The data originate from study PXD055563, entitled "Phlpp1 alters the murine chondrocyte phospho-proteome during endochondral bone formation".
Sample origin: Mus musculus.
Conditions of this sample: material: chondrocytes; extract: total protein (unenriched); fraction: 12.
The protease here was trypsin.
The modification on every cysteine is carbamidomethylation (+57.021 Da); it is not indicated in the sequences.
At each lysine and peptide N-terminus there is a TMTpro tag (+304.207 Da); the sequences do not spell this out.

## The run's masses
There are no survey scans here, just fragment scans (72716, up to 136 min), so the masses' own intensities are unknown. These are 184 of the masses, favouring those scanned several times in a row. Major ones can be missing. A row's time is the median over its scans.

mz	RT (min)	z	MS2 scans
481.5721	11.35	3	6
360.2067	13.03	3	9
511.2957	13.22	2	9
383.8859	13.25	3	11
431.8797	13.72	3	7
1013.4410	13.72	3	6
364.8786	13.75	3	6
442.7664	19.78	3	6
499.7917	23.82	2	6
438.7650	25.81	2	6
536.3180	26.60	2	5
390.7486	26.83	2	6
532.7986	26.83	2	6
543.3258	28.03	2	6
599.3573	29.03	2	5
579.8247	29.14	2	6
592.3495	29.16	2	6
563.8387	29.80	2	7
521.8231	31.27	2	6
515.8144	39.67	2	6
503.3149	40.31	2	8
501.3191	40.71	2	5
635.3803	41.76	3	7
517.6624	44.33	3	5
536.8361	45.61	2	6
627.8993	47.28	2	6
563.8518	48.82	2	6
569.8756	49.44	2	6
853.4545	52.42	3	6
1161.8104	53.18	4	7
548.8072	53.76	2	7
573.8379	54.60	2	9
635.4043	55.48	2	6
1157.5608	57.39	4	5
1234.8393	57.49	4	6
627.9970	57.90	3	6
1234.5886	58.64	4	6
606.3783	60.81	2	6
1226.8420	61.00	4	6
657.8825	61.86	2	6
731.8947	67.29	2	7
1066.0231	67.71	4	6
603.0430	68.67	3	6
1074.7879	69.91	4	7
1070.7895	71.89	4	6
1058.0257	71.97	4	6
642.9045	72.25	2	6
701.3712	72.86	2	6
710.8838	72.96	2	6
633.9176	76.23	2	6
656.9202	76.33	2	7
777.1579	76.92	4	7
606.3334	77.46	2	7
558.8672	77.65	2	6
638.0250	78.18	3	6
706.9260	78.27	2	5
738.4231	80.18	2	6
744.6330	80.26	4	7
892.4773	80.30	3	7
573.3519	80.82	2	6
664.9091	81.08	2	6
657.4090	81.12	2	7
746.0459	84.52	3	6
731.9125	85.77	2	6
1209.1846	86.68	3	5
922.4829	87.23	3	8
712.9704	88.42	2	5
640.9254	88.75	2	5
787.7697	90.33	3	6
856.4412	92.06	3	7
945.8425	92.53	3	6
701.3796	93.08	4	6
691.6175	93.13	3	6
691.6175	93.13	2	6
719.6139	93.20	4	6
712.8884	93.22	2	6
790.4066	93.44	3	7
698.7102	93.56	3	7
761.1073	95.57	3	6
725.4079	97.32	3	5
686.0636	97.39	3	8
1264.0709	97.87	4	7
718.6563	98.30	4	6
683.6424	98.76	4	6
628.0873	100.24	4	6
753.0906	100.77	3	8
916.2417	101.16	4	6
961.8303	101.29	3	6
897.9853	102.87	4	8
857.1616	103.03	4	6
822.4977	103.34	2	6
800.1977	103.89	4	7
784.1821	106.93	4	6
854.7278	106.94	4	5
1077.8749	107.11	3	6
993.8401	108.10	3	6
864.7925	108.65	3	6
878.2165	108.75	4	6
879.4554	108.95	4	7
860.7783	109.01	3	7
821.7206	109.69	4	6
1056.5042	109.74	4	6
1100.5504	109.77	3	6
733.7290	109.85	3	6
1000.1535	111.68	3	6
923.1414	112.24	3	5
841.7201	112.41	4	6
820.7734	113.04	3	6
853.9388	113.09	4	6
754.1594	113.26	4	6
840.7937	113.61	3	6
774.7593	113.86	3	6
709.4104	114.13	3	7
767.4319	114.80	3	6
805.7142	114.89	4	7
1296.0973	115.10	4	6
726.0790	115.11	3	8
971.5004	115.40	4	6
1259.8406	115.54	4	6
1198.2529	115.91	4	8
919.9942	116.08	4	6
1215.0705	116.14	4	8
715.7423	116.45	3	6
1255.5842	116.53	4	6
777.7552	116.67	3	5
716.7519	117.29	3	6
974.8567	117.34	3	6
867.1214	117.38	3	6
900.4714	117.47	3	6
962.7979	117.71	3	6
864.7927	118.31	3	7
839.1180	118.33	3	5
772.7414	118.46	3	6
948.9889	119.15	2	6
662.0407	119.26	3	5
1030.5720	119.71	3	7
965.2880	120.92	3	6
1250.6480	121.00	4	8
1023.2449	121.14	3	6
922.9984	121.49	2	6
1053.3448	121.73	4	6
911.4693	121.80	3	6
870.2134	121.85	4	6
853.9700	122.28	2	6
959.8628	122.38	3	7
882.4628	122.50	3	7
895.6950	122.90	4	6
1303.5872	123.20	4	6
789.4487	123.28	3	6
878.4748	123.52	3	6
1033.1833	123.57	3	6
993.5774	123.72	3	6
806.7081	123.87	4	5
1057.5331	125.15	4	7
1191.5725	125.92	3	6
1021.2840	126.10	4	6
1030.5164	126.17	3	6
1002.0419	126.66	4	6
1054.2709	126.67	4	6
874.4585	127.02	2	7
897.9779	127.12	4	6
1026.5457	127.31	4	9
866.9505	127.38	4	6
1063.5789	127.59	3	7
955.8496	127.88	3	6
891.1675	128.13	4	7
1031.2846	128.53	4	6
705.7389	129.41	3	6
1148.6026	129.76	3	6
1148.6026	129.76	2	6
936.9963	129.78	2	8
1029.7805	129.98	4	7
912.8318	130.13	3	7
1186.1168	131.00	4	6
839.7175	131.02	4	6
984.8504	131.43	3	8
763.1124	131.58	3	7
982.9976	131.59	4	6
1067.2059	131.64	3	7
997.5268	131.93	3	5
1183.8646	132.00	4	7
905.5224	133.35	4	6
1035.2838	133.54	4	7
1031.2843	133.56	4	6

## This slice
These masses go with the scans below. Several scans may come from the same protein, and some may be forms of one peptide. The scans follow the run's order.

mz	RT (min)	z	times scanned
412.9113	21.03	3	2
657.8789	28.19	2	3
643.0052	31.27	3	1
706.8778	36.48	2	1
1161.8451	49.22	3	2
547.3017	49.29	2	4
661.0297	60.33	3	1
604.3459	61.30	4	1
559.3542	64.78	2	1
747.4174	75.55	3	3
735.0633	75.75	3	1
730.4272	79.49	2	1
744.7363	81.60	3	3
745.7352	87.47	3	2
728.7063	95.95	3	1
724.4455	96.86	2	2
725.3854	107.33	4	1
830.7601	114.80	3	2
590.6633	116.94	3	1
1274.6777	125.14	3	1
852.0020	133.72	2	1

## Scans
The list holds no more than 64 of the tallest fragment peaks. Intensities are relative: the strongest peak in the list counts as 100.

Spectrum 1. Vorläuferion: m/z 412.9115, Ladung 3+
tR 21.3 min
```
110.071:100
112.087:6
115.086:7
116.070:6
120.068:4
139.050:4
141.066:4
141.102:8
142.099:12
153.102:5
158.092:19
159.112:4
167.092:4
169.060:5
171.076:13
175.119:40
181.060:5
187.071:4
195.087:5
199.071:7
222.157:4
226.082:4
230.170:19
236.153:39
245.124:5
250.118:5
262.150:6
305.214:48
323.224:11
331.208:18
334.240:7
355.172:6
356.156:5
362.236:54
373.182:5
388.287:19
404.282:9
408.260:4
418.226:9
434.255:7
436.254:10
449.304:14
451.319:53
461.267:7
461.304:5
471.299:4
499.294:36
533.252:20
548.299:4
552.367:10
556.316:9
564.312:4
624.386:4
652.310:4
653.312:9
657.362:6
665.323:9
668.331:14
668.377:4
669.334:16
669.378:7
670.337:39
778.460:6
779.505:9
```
ID: none found

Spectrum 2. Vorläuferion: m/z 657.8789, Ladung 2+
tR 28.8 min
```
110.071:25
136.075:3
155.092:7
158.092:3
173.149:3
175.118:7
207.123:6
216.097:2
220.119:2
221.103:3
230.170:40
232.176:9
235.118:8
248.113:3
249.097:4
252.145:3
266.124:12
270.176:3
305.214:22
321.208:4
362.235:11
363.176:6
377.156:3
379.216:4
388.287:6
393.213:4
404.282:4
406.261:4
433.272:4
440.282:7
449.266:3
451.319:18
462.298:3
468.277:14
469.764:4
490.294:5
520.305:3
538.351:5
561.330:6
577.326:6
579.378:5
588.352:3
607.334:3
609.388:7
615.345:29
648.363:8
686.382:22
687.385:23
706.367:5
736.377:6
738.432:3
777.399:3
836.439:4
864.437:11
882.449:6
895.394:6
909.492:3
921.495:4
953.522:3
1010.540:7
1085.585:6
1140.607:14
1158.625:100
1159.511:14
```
ID: GQASESK
ID confidence: strong, 85%
Not ruled out: none of these (very weak, 15%)
Fragment annotation: 451.319 y(1)+, 538.351 y(2)+, 953.522 y(6)+, 362.235 b(1)+, 490.294 b(2)+, 561.330 b(3)+, 648.363 b(4)+, 777.399 b(5)+, 864.437 b(6)+, 462.298 a(2)+, 836.439 a(6)+, 305.214 intact tag
Probably mixed in: GSQEGTK, charge 2, m/z 657.88; its peaks: 449.266 b(2)+, 577.326 b(3)+, 609.388 y(3)+, 706.367 b(4)+, 738.432 y(4)+

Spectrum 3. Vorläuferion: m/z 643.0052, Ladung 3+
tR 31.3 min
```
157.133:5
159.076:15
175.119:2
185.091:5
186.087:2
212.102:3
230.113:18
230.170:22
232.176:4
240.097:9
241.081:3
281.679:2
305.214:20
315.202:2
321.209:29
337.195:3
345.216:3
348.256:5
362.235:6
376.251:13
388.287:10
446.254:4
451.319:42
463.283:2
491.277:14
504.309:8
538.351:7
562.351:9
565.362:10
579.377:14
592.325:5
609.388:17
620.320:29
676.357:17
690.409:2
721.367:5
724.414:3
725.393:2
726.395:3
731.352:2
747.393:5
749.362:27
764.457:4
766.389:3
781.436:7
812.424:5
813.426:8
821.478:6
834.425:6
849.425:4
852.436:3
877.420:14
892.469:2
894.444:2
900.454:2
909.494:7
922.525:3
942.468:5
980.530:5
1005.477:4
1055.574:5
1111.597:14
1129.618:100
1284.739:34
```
ID: GEEEQQTGGQQK
ID confidence: very strong, 99%
Fragment annotation: 451.319 y(1)+, 579.377 y(2)+, 764.457 y(4)+, 821.478 y(5)+, 922.525 y(6)+, 362.235 b(1)+, 491.277 b(2)+, 620.320 b(3)+, 749.362 b(4)+, 877.420 b(5)+, 1005.477 b(6)+, 562.351 y(2)-NH3+, 281.679 y(2)-NH3++, 690.409 y(3)-NH3+, 731.352 b(4)-H2O+, 463.283 a(2)+, 592.325 a(3)+, 721.367 a(4)+, 849.425 a(5)+, 305.214 intact tag
Probably mixed in: AQGDASK, charge 2, m/z 642.87; its peaks: 504.309 b(2)+, 538.351 y(2)+, 609.388 y(3)+, 676.357 b(4)+, 724.414 y(4)+, 747.393 b(5)+, 781.436 y(5)+, 834.425 b(6)+, 909.494 y(6)+

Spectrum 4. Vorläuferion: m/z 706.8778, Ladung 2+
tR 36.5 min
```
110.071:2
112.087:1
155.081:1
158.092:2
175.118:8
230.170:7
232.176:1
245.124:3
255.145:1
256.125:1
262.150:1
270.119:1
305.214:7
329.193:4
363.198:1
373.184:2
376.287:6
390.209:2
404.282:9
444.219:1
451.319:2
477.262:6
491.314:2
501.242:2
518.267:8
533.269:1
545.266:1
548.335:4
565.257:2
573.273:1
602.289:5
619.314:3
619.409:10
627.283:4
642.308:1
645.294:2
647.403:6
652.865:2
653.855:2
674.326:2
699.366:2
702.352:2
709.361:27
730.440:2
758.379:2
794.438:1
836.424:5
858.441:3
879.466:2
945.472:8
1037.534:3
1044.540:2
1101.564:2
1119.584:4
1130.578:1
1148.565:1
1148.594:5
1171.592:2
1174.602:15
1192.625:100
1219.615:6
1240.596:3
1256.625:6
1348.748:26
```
ID: VSGVM[Oxidation]TQGASR
ID confidence: very strong, 99%
Fragment annotation: 175.118 y(1)+, 262.150 y(2)+, 390.209 y(4)+, 518.267 y(5)+, 619.314 y(6)+, 404.282 b(1)+, 491.314 b(2)+, 548.335 b(3)+, 647.403 b(4)+, 794.438 b(5)+, 158.092 y(1)-NH3+, 245.124 y(2)-NH3+, 373.184 y(4)-NH3+, 501.242 y(5)-NH3+, 602.289 y(6)-NH3+, 702.352 y(7)-CH4SO+, 858.441 y(9)-CH4SO+, 945.472 y(10)-CH4SO+, 730.440 b(5)-CH4SO+, 376.287 a(1)+, 619.409 a(4)+, 112.087 immonium R-NH3, 305.214 intact tag

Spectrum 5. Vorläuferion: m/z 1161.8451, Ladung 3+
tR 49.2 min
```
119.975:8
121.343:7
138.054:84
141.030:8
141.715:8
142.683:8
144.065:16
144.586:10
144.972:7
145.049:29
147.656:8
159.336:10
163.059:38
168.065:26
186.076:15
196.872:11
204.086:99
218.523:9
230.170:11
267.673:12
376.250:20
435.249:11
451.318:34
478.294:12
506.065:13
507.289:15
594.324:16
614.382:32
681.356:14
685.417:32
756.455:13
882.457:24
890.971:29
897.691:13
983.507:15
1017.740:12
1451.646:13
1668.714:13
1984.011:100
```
ID: AMSSN[Glycan:HexNAc2Hex8]ETAAYK
ID confidence: strong, 90%
Fragment annotation: 451.318 y(1)+, 614.382 y(2)+, 685.417 y(3)+, 756.455 y(4)+, 376.250 b(1)+, 507.289 b(2)+, 594.324 b(3)+, 681.356 b(4)+, 138.054 HexNAc fragment, 144.065 HexNAc fragment, 168.065 HexNAc-2H2O, 186.076 HexNAc-H2O, 204.086 HexNAc, 890.971 Y0++, 1984.011 Y1+

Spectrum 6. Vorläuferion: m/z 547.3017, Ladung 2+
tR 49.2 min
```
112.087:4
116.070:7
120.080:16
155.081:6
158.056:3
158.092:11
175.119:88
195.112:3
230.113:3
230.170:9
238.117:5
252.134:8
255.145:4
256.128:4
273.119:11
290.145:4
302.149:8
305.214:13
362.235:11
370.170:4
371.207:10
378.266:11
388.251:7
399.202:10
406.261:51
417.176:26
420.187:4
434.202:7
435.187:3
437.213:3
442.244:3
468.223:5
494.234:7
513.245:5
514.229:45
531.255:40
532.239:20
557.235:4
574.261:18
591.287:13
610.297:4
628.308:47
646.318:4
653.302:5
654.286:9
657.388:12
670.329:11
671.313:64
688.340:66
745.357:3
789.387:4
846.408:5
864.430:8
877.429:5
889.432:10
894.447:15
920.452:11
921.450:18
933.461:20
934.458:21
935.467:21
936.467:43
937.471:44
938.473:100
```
ID: TPPGFDR
ID confidence: very strong, 99%
Fragment annotation: 175.119 y(1)+, 290.145 y(2)+, 437.213 y(3)+, 494.234 y(4)+, 591.287 y(5)+, 688.340 y(6)+, 406.261 b(1)+, 657.388 b(4)+, 158.092 y(1)-NH3+, 273.119 y(2)-NH3+, 420.187 y(3)-NH3+, 574.261 y(5)-NH3+, 670.329 y(6)-H2O+, 671.313 y(6)-NH3+, 378.266 a(1)+, 252.134 PPG internal, 302.149 PGF internal, 399.202 PPGF internal, 417.176 PGFD internal, 514.229 PPGFD internal, 112.087 immonium R-NH3, 120.080 immonium F, 305.214 intact tag

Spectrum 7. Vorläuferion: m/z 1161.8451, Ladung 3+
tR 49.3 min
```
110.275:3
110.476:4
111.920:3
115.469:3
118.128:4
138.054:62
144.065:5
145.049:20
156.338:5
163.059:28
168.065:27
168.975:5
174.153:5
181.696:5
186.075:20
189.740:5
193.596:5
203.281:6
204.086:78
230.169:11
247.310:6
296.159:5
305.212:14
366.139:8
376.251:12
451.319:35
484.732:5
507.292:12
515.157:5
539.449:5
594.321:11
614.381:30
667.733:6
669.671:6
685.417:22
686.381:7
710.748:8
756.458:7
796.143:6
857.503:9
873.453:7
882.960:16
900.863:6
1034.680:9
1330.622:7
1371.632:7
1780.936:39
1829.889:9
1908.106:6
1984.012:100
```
ID: AMSSN[Glycan:HexNAc2Hex8]ETAAYK
ID confidence: strong, 90%
Fragment annotation: 451.319 y(1)+, 614.381 y(2)+, 685.417 y(3)+, 756.458 y(4)+, 857.503 y(5)+, 376.251 b(1)+, 507.292 b(2)+, 594.321 b(3)+, 1330.622 b(10)+, 138.054 HexNAc fragment, 144.065 HexNAc fragment, 168.065 HexNAc-2H2O, 186.075 HexNAc-H2O, 204.086 HexNAc, 366.139 HexHexNAc, 1780.936 Y0+, 1984.012 Y1+, 305.212 intact tag

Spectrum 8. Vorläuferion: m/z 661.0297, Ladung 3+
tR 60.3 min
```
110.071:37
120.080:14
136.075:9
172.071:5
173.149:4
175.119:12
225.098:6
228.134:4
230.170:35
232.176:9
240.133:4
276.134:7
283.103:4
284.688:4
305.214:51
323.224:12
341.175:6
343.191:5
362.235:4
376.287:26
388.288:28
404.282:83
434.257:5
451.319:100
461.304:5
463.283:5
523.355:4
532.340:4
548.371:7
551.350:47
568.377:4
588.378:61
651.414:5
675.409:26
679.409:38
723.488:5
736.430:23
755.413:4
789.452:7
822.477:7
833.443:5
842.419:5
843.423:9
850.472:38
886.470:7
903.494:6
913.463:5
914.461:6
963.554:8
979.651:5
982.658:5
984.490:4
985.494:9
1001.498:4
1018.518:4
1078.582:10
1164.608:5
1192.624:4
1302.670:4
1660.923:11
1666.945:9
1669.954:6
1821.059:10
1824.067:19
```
ID: VFQGNLDNNSHK
ID confidence: very strong, 99%
Fragment annotation: 451.319 y(1)+, 588.378 y(2)+, 675.409 y(3)+, 789.452 y(4)+, 903.494 y(5)+, 1018.518 y(6)+, 1302.670 y(9)+, 404.282 b(1)+, 551.350 b(2)+, 679.409 b(3)+, 736.430 b(4)+, 850.472 b(5)+, 963.554 b(6)+, 1078.582 b(7)+, 1192.624 b(8)+, 886.470 y(5)-NH3+, 1001.498 y(6)-NH3+, 833.443 b(5)-NH3+, 376.287 a(1)+, 523.355 a(2)+, 651.414 a(3)+, 822.477 a(5)+, 172.071 GN internal, 225.098 SH internal, 228.134 NL internal, 276.134 FQ internal, 110.071 immonium H, 120.080 immonium F, 305.214 intact tag

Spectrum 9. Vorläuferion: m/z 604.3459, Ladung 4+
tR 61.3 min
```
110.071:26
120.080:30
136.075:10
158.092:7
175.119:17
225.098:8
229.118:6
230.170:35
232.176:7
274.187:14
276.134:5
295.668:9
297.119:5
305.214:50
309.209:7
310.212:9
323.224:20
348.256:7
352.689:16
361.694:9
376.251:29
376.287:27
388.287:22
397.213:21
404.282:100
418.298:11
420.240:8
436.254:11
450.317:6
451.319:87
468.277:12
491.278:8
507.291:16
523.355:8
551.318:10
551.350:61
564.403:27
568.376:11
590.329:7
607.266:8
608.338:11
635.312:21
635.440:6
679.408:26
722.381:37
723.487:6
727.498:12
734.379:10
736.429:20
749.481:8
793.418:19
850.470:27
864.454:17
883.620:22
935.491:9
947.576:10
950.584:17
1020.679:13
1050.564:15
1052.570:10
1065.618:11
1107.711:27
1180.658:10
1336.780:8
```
Relative to scan 8, the neutral mass is about 433.29 Da heavier. The peaks in common include that scan's b(1)+, b(2)+, b(3)+, b(4)+, b(5)+ and y(1)+. Moved by the same mass: that scan's y(5)+ to 1336.780 (y(6)+ here).
ID: VFQGNLDNN[Deamidated]SHKK
ID confidence: weak, 55%
Not ruled out: VFQGNLDN[Deamidated]NSHKK (weak, 40%)
Fragment annotation for the first candidate: 451.319 y(1)+, 883.620 y(2)+, 1020.679 y(3)+, 1107.711 y(4)+, 1336.780 y(6)+, 404.282 b(1)+, 551.350 b(2)+, 679.408 b(3)+, 736.429 b(4)+, 850.470 b(5)+, 376.287 a(1)+, 523.355 a(2)+, 225.098 SH internal, 229.118 LD internal, 276.134 FQ internal, 110.071 immonium H, 120.080 immonium F, 305.214 intact tag

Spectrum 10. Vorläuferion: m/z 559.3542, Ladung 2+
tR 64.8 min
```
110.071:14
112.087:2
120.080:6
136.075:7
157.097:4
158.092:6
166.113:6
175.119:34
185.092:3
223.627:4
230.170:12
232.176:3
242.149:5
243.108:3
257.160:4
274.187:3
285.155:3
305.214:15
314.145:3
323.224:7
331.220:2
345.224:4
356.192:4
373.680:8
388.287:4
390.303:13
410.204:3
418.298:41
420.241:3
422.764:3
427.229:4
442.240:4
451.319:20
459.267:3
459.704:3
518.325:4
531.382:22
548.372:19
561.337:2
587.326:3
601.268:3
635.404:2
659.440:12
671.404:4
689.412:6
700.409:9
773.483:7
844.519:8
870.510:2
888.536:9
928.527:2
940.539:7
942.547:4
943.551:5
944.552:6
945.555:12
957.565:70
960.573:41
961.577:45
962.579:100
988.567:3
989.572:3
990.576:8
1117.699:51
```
ID: ILQNAVR
ID confidence: very strong, 99%
Fragment annotation: 175.119 y(1)+, 274.187 y(2)+, 345.224 y(3)+, 459.267 y(4)+, 587.326 y(5)+, 700.409 y(6)+, 418.298 b(1)+, 531.382 b(2)+, 659.440 b(3)+, 773.483 b(4)+, 844.519 b(5)+, 158.092 y(1)-NH3+, 257.160 y(2)-NH3+, 442.240 y(4)-NH3+, 390.303 a(1)+, 1117.699 prec+, 285.155 NAV internal, 314.145 QNA internal, 356.192 LQN internal, 427.229 LQNA internal, 112.087 immonium R-NH3, 305.214 intact tag

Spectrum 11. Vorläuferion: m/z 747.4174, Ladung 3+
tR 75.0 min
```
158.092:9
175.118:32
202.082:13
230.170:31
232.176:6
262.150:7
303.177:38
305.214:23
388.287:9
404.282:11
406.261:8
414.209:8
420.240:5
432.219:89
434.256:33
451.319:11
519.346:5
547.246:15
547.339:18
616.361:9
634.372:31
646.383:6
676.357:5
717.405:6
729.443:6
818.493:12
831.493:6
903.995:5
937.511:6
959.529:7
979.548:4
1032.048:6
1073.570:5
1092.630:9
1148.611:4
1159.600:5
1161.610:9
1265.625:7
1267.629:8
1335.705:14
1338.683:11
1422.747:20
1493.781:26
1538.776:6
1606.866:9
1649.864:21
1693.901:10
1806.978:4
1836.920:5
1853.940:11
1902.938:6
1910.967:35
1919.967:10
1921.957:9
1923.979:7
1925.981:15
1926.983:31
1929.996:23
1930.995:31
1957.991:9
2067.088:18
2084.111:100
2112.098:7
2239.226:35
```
ID: ELSLASNELKDEGAR
ID confidence: very strong, 99%
Fragment annotation: 175.118 y(1)+, 303.177 y(3)+, 432.219 y(4)+, 547.246 y(5)+, 979.548 y(6)+, 1092.630 y(7)+, 1335.705 y(9)+, 1422.747 y(10)+, 1493.781 y(11)+, 1606.866 y(12)+, 1693.901 y(13)+, 1806.978 y(14)+, 903.995 y(14)++, 434.256 b(1)+, 547.339 b(2)+, 634.372 b(3)+, 818.493 b(5)+, 1148.611 b(8)+, 158.092 y(1)-NH3+, 414.209 y(4)-H2O+, 616.361 b(3)-H2O+, 729.443 b(4)-H2O+, 406.261 a(1)+, 519.346 a(2)+, 202.082 SN internal, 305.214 intact tag

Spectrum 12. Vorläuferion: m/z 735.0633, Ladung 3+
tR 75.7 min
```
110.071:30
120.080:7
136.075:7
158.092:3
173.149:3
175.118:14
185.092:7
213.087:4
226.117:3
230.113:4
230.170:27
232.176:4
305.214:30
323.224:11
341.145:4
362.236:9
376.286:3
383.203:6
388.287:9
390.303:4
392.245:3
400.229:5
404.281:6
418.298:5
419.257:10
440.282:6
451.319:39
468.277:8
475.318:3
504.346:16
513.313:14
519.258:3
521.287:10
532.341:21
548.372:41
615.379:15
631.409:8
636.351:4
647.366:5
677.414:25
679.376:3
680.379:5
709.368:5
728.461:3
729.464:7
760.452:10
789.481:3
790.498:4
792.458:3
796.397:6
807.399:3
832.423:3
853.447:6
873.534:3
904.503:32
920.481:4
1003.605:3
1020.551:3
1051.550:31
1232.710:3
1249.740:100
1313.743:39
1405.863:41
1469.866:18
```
ID: SESTSGTTQFIPDPK
ID confidence: very strong, 99%
Fragment annotation: 451.319 y(1)+, 548.372 y(2)+, 760.452 y(4)+, 873.534 y(5)+, 392.245 b(1)+, 521.287 b(2)+, 709.368 b(4)+, 796.397 b(5)+, 120.080 immonium F, 305.214 intact tag

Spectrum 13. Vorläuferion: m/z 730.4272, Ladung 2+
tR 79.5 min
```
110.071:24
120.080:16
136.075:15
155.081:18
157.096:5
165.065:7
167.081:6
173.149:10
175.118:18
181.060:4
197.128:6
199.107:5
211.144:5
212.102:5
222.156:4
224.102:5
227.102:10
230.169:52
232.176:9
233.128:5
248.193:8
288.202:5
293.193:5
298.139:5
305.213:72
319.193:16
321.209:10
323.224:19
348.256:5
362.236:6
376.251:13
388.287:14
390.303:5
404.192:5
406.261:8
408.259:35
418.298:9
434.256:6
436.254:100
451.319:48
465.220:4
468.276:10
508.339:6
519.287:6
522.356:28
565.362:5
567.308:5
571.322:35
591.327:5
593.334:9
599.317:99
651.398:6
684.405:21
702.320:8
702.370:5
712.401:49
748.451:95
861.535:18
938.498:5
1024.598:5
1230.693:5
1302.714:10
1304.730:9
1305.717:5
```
ID: MYLPEAK
ID confidence: very strong, 99%
Fragment annotation: 451.319 y(1)+, 522.356 y(2)+, 651.398 y(3)+, 748.451 y(4)+, 861.535 y(5)+, 1024.598 y(6)+, 436.254 b(1)+, 599.317 b(2)+, 712.401 b(3)+, 938.498 b(5)+, 408.259 a(1)+, 571.322 a(2)+, 684.405 a(3)+, 199.107 PE-CO internal, 211.144 LP internal, 227.102 PE internal, 298.139 PEA internal, 136.075 immonium Y, 305.213 intact tag

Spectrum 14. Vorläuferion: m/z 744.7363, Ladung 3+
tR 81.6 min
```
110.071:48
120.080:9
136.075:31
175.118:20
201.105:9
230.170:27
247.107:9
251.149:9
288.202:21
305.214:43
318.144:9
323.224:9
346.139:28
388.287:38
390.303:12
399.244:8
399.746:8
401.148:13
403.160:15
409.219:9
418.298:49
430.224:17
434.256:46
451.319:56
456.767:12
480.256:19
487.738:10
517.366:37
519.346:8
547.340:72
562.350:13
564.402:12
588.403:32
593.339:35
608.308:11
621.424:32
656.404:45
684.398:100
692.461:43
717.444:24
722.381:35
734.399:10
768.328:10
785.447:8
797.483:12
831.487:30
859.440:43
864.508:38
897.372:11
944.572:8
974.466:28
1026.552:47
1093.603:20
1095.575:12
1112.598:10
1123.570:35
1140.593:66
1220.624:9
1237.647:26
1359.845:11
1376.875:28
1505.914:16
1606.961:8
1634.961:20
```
ID: ELHLNDNPMGDAGLK
ID confidence: very strong, 99%
Fragment annotation: 451.319 y(1)+, 564.402 y(2)+, 621.424 y(3)+, 692.461 y(4)+, 864.508 y(6)+, 434.256 b(1)+, 547.340 b(2)+, 684.398 b(3)+, 797.483 b(4)+, 399.244 b(4)++, 1026.552 b(6)+, 1140.593 b(7)+, 1237.647 b(8)+, 1123.570 b(7)-NH3+, 1220.624 b(8)-NH3+, 519.346 a(2)+, 656.404 a(3)+, 1112.598 a(7)+, 251.149 LH internal, 401.148 PMGD internal, 110.071 immonium H, 305.214 intact tag, 399.746 b(4)++ isotope

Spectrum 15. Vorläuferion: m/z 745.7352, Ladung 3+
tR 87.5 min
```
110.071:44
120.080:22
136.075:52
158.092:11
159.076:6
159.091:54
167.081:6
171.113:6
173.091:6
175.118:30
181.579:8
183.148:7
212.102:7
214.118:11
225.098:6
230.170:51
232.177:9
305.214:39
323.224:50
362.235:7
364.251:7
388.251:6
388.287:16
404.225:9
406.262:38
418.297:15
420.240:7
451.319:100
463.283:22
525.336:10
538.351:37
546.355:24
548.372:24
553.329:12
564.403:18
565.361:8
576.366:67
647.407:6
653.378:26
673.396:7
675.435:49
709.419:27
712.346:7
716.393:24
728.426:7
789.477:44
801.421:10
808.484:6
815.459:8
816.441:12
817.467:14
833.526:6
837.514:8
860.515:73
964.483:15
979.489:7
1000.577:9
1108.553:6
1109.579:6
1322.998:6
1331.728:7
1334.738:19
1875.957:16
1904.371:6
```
ID: TGIVNAWTASNYDSK
ID confidence: very strong, 99%
Fragment annotation: 451.319 y(1)+, 538.351 y(2)+, 653.378 y(3)+, 816.441 y(4)+, 406.262 b(1)+, 463.283 b(2)+, 576.366 b(3)+, 675.435 b(4)+, 789.477 b(5)+, 860.515 b(6)+, 548.372 a(3)+, 159.076 AS internal, 171.113 GI internal, 173.091 TA internal, 214.118 VN internal, 136.075 immonium Y, 159.091 immonium W, 305.214 intact tag

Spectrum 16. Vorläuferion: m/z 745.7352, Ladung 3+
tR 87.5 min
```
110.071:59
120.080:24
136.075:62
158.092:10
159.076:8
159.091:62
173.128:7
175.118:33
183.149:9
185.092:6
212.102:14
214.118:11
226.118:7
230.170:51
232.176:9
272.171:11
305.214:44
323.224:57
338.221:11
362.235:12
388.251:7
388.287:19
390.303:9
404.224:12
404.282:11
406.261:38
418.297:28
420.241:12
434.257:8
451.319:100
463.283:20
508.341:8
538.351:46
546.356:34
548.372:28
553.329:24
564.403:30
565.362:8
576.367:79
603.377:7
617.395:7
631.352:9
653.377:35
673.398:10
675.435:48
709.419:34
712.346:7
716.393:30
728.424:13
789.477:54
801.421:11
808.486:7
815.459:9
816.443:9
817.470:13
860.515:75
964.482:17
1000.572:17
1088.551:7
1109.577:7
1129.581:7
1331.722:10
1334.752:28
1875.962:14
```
The same precursor as scan 15 and at about the same time. Shared peaks include scan 15's b(3)+, b(4)+, b(5)+, b(6)+, y(1)+, y(2)+, y(3)+ and y(4)+.
ID: TGIVNAWTASNYDSK
ID confidence: very strong, 99%
Fragment annotation: 451.319 y(1)+, 538.351 y(2)+, 653.377 y(3)+, 816.443 y(4)+, 1088.551 y(7)+, 406.261 b(1)+, 463.283 b(2)+, 576.367 b(3)+, 675.435 b(4)+, 789.477 b(5)+, 860.515 b(6)+, 548.372 a(3)+, 159.076 AS internal, 214.118 VN internal, 136.075 immonium Y, 159.091 immonium W, 305.214 intact tag

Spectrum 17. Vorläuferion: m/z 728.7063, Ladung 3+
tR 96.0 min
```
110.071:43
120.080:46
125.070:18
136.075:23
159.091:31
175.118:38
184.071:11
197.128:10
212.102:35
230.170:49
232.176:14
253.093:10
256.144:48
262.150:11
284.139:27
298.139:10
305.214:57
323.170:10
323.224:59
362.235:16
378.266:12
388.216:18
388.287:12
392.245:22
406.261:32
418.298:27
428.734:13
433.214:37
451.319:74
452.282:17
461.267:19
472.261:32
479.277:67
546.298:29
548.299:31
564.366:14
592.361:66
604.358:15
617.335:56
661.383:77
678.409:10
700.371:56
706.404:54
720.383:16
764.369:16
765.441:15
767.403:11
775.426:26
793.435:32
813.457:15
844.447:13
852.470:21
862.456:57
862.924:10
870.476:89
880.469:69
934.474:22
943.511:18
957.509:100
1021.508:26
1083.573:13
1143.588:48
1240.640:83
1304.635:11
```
ID: SSLNSSPWSGLM[Oxidation]ALGNSR
ID confidence: very strong, 99%
Fragment annotation: 175.118 y(1)+, 262.150 y(2)+, 433.214 y(4)+, 546.298 y(5)+, 617.335 y(6)+, 764.369 y(7)+, 934.474 y(9)+, 1021.508 y(10)+, 1304.635 y(12)+, 392.245 b(1)+, 479.277 b(2)+, 592.361 b(3)+, 706.404 b(4)+, 793.435 b(5)+, 880.469 b(6)+, 700.371 y(7)-CH4SO+, 813.457 y(8)-CH4SO+, 870.476 y(9)-CH4SO+, 957.509 y(10)-CH4SO+, 1143.588 y(11)-CH4SO+, 1240.640 y(12)-CH4SO+, 461.267 b(2)-H2O+, 775.426 b(5)-H2O+, 862.456 b(6)-H2O+, 564.366 a(3)+, 678.409 a(4)+, 765.441 a(5)+, 852.470 a(6)+, 159.091 immonium W, 305.214 intact tag

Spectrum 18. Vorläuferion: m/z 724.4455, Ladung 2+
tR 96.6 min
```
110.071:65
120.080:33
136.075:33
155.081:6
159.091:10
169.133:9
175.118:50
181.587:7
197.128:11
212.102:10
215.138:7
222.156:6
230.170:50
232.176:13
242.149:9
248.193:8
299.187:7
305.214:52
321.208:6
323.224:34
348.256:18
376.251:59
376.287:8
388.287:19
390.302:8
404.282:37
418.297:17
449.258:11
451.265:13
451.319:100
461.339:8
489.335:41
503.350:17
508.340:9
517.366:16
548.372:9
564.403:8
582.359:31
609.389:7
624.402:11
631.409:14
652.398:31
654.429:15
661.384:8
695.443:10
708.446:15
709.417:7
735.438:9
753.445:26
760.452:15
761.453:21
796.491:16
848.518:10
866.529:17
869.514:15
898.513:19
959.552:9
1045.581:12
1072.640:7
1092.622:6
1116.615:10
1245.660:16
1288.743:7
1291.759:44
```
ID: ALYTLMK
ID confidence: very strong, 99%
Fragment annotation: 451.319 y(1)+, 582.359 y(2)+, 695.443 y(3)+, 796.491 y(4)+, 959.552 y(5)+, 1072.640 y(6)+, 376.251 b(1)+, 489.335 b(2)+, 652.398 b(3)+, 753.445 b(4)+, 866.529 b(5)+, 735.438 b(4)-H2O+, 848.518 b(5)-H2O+, 348.256 a(1)+, 461.339 a(2)+, 624.402 a(3)+, 136.075 immonium Y, 305.214 intact tag

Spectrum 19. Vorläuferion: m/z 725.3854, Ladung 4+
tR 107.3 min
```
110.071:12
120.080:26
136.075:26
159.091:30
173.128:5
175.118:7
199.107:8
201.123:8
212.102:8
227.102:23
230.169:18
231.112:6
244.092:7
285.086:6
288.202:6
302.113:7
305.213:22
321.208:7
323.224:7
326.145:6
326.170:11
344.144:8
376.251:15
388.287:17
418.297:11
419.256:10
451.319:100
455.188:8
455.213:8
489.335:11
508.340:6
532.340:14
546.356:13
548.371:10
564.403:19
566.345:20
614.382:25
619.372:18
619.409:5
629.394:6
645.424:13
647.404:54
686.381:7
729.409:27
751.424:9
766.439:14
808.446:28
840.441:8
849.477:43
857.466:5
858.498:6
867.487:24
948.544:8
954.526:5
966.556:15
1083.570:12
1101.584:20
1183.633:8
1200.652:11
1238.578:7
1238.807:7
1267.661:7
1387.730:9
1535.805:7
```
ID: unknown

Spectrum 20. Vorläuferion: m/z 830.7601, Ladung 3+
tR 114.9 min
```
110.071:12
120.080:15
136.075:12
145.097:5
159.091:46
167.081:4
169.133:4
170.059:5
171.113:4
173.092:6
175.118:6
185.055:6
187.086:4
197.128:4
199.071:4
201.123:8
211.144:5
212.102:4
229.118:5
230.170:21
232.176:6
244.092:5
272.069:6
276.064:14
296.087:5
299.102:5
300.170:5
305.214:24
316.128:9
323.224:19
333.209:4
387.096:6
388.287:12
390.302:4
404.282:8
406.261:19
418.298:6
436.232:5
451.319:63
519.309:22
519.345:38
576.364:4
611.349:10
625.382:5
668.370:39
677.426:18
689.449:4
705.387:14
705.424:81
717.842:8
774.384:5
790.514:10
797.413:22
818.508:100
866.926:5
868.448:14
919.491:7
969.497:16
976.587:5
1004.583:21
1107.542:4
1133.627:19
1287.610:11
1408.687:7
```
ID: TLWLWECDITAEGCK
ID confidence: very strong, 99%
Fragment annotation: 451.319 y(1)+, 611.349 y(2)+, 668.370 y(3)+, 797.413 y(4)+, 868.448 y(5)+, 969.497 y(6)+, 406.261 b(1)+, 519.345 b(2)+, 705.424 b(3)+, 818.508 b(4)+, 1004.583 b(5)+, 1133.627 b(6)+, 1408.687 b(8)+, 677.426 a(3)+, 790.514 a(4)+, 976.587 a(5)+, 145.097 TA-CO internal, 173.092 TA internal, 201.123 DI-CO internal, 229.118 DI internal, 276.064 CD internal, 300.170 LW internal, 316.128 WE internal, 159.091 immonium W, 305.214 intact tag

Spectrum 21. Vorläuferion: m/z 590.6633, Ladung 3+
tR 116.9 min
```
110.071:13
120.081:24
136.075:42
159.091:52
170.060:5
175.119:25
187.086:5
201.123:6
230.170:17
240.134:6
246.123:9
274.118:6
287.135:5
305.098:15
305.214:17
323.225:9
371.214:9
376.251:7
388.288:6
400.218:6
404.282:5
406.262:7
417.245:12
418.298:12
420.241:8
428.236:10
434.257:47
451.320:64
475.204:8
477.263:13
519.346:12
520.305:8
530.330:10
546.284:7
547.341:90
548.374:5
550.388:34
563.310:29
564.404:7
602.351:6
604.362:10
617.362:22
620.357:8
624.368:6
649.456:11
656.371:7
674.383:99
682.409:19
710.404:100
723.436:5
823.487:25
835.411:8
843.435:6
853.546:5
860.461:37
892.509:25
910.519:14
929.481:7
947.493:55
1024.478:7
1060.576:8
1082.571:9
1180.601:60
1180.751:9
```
ID: ELYLSWGSILER
ID confidence: very strong, 99%
Fragment annotation: 175.119 y(1)+, 417.245 y(3)+, 530.330 y(4)+, 617.362 y(5)+, 674.383 y(6)+, 860.461 y(7)+, 947.493 y(8)+, 1060.576 y(9)+, 434.257 b(1)+, 547.341 b(2)+, 710.404 b(3)+, 823.487 b(4)+, 910.519 b(5)+, 287.135 y(2)-NH3+, 400.218 y(3)-NH3+, 656.371 y(6)-H2O+, 843.435 y(7)-NH3+, 929.481 y(8)-H2O+, 892.509 b(5)-H2O+, 406.262 a(1)+, 519.346 a(2)+, 682.409 a(3)+, 201.123 LS internal, 246.123 SW-CO internal, 274.118 SW internal, 136.075 immonium Y, 159.091 immonium W, 305.214 intact tag

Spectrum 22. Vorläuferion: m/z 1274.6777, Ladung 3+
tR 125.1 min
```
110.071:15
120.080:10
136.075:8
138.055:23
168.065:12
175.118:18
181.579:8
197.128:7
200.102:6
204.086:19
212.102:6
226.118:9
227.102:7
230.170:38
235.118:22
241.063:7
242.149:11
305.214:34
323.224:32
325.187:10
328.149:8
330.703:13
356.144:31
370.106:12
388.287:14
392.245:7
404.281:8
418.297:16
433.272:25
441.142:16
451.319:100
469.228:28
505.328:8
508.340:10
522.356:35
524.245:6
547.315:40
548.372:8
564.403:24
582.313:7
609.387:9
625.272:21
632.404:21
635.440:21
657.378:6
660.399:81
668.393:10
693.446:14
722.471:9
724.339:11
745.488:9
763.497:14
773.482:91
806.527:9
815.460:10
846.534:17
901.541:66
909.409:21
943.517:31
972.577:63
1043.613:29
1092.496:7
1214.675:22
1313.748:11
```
ID: SIYFQPPSFYVSAQDLPNIEN[Deamidated]GGVAVLTGK picked at isotope +1
ID confidence: moderate, 65%
Not ruled out: SIYFQPPSFYVSAQDLPN[Deamidated]IENGGVAVLTGK picked at isotope +1 (very weak, 20%); none of these (very weak, 15%)
Fragment annotation for the first candidate: 451.319 y(1)+, 508.340 y(2)+, 609.387 y(3)+, 722.471 y(4)+, 392.245 b(1)+, 505.328 b(2)+, 668.393 b(3)+, 815.460 b(4)+, 943.517 b(5)+, 120.080 immonium F, 136.075 immonium Y, 305.214 intact tag

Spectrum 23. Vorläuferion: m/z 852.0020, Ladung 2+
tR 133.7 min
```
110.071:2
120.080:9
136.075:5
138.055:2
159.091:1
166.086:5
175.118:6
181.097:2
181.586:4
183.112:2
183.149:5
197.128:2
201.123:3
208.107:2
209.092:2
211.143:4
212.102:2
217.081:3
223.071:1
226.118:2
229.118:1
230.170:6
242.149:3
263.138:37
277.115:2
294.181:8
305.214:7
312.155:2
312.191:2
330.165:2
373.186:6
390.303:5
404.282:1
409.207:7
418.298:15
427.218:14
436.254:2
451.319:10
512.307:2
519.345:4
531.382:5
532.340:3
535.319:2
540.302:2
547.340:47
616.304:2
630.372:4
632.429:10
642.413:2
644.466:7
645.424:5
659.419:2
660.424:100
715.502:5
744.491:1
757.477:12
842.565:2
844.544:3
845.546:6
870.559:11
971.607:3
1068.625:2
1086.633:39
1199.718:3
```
ID: LELPLTDILQPF
ID confidence: very strong, 99%
Fragment annotation: 166.086 y(1)+, 263.138 y(2)+, 418.298 b(1)+, 547.340 b(2)+, 660.424 b(3)+, 757.477 b(4)+, 870.559 b(5)+, 971.607 b(6)+, 1086.633 b(7)+, 1199.718 b(8)+, 373.186 y(3)-H2O+, 642.413 b(3)-H2O+, 1068.625 b(7)-H2O+, 390.303 a(1)+, 519.345 a(2)+, 632.429 a(3)+, 842.565 a(5)+, 183.149 LP-CO internal, 201.123 DI-CO internal, 211.143 LP internal, 217.081 TD internal, 226.118 QP internal, 229.118 DI internal, 242.149 LQ internal, 294.181 PLT-H2O internal, 312.155 LTD-H2O internal, 312.191 PLT internal, 330.165 LTD internal, 427.218 PLTD internal, 540.302 PLTDI internal, 120.080 immonium F, 305.214 intact tag

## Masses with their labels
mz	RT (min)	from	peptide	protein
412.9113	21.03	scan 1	unassigned	-
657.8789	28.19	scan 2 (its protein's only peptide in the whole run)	GQASESK	Ints1 (rests on one peptide)
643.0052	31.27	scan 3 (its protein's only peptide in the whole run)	GEEEQQTGGQQK	Hdhd5 (rests on one peptide)
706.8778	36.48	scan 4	VSGVM[Oxidation]TQGASR	Mfge8
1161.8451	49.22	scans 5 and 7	AMSSN[Glycan:HexNAc2Hex8]ETAAYK	Stt3b
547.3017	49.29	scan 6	TPPGFDR	Stt3b
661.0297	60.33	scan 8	VFQGNLDNNSHK	Mfge8
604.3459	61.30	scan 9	VFQGNLDNN[Deamidated]SHKK (site uncertain)	Mfge8
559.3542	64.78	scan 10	ILQNAVR	Cpsf1
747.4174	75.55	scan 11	ELSLASNELKDEGAR	Rnh1
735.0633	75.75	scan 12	SESTSGTTQFIPDPK	Apool
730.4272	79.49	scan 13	MYLPEAK	Cpsf1
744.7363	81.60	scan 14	ELHLNDNPMGDAGLK	Rnh1
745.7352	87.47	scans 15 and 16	TGIVNAWTASNYDSK	Mfge8
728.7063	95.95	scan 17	SSLNSSPWSGLM[Oxidation]ALGNSR	Stt3b
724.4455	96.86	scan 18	ALYTLMK	Ldah
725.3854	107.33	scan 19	unassigned	-
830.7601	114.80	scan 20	TLWLWECDITAEGCK	Rnh1
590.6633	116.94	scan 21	ELYLSWGSILER	Gemin5
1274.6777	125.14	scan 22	SIYFQPPSFYVSAQDLPNIEN[Deamidated]GGVAVLTGK picked at isotope +1 (uncertain)	Aifm1
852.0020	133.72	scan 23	LELPLTDILQPF	Ldah

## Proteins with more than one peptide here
- Scans 4, 8, 9, 15 and 16: 4 peptides of Lactadherin (Mfge8, P21956). These scans cover residues 189-203, 216-226 and 419-431 of its 463 residues.
- Scans 5, 6, 7 and 17: 3 peptides of Dolichyl-diphosphooligosaccharide--protein glycosyltransferase subunit STT3B (Stt3b, Q3TDQ1). These scans cover residues 13-30, 634-644 and 731-737 of its 823 residues.
- Scans 10 and 13: 2 peptides of Cleavage and polyadenylation specificity factor subunit 1 (Cpsf1, Q9EPU4). These scans cover residues 1280-1286 and 1388-1394 of its 1441 residues.
- Scans 11, 14 and 20: 3 peptides of Ribonuclease inhibitor (Rnh1, Q91VI7). These scans cover residues 112-126, 255-269 and 283-297 of its 456 residues.
- Scans 18 and 23: 2 peptides of Lipid droplet-associated hydrolase (Ldah, Q8BVA5). These scans cover residues 66-72 and 222-233 of its 326 residues.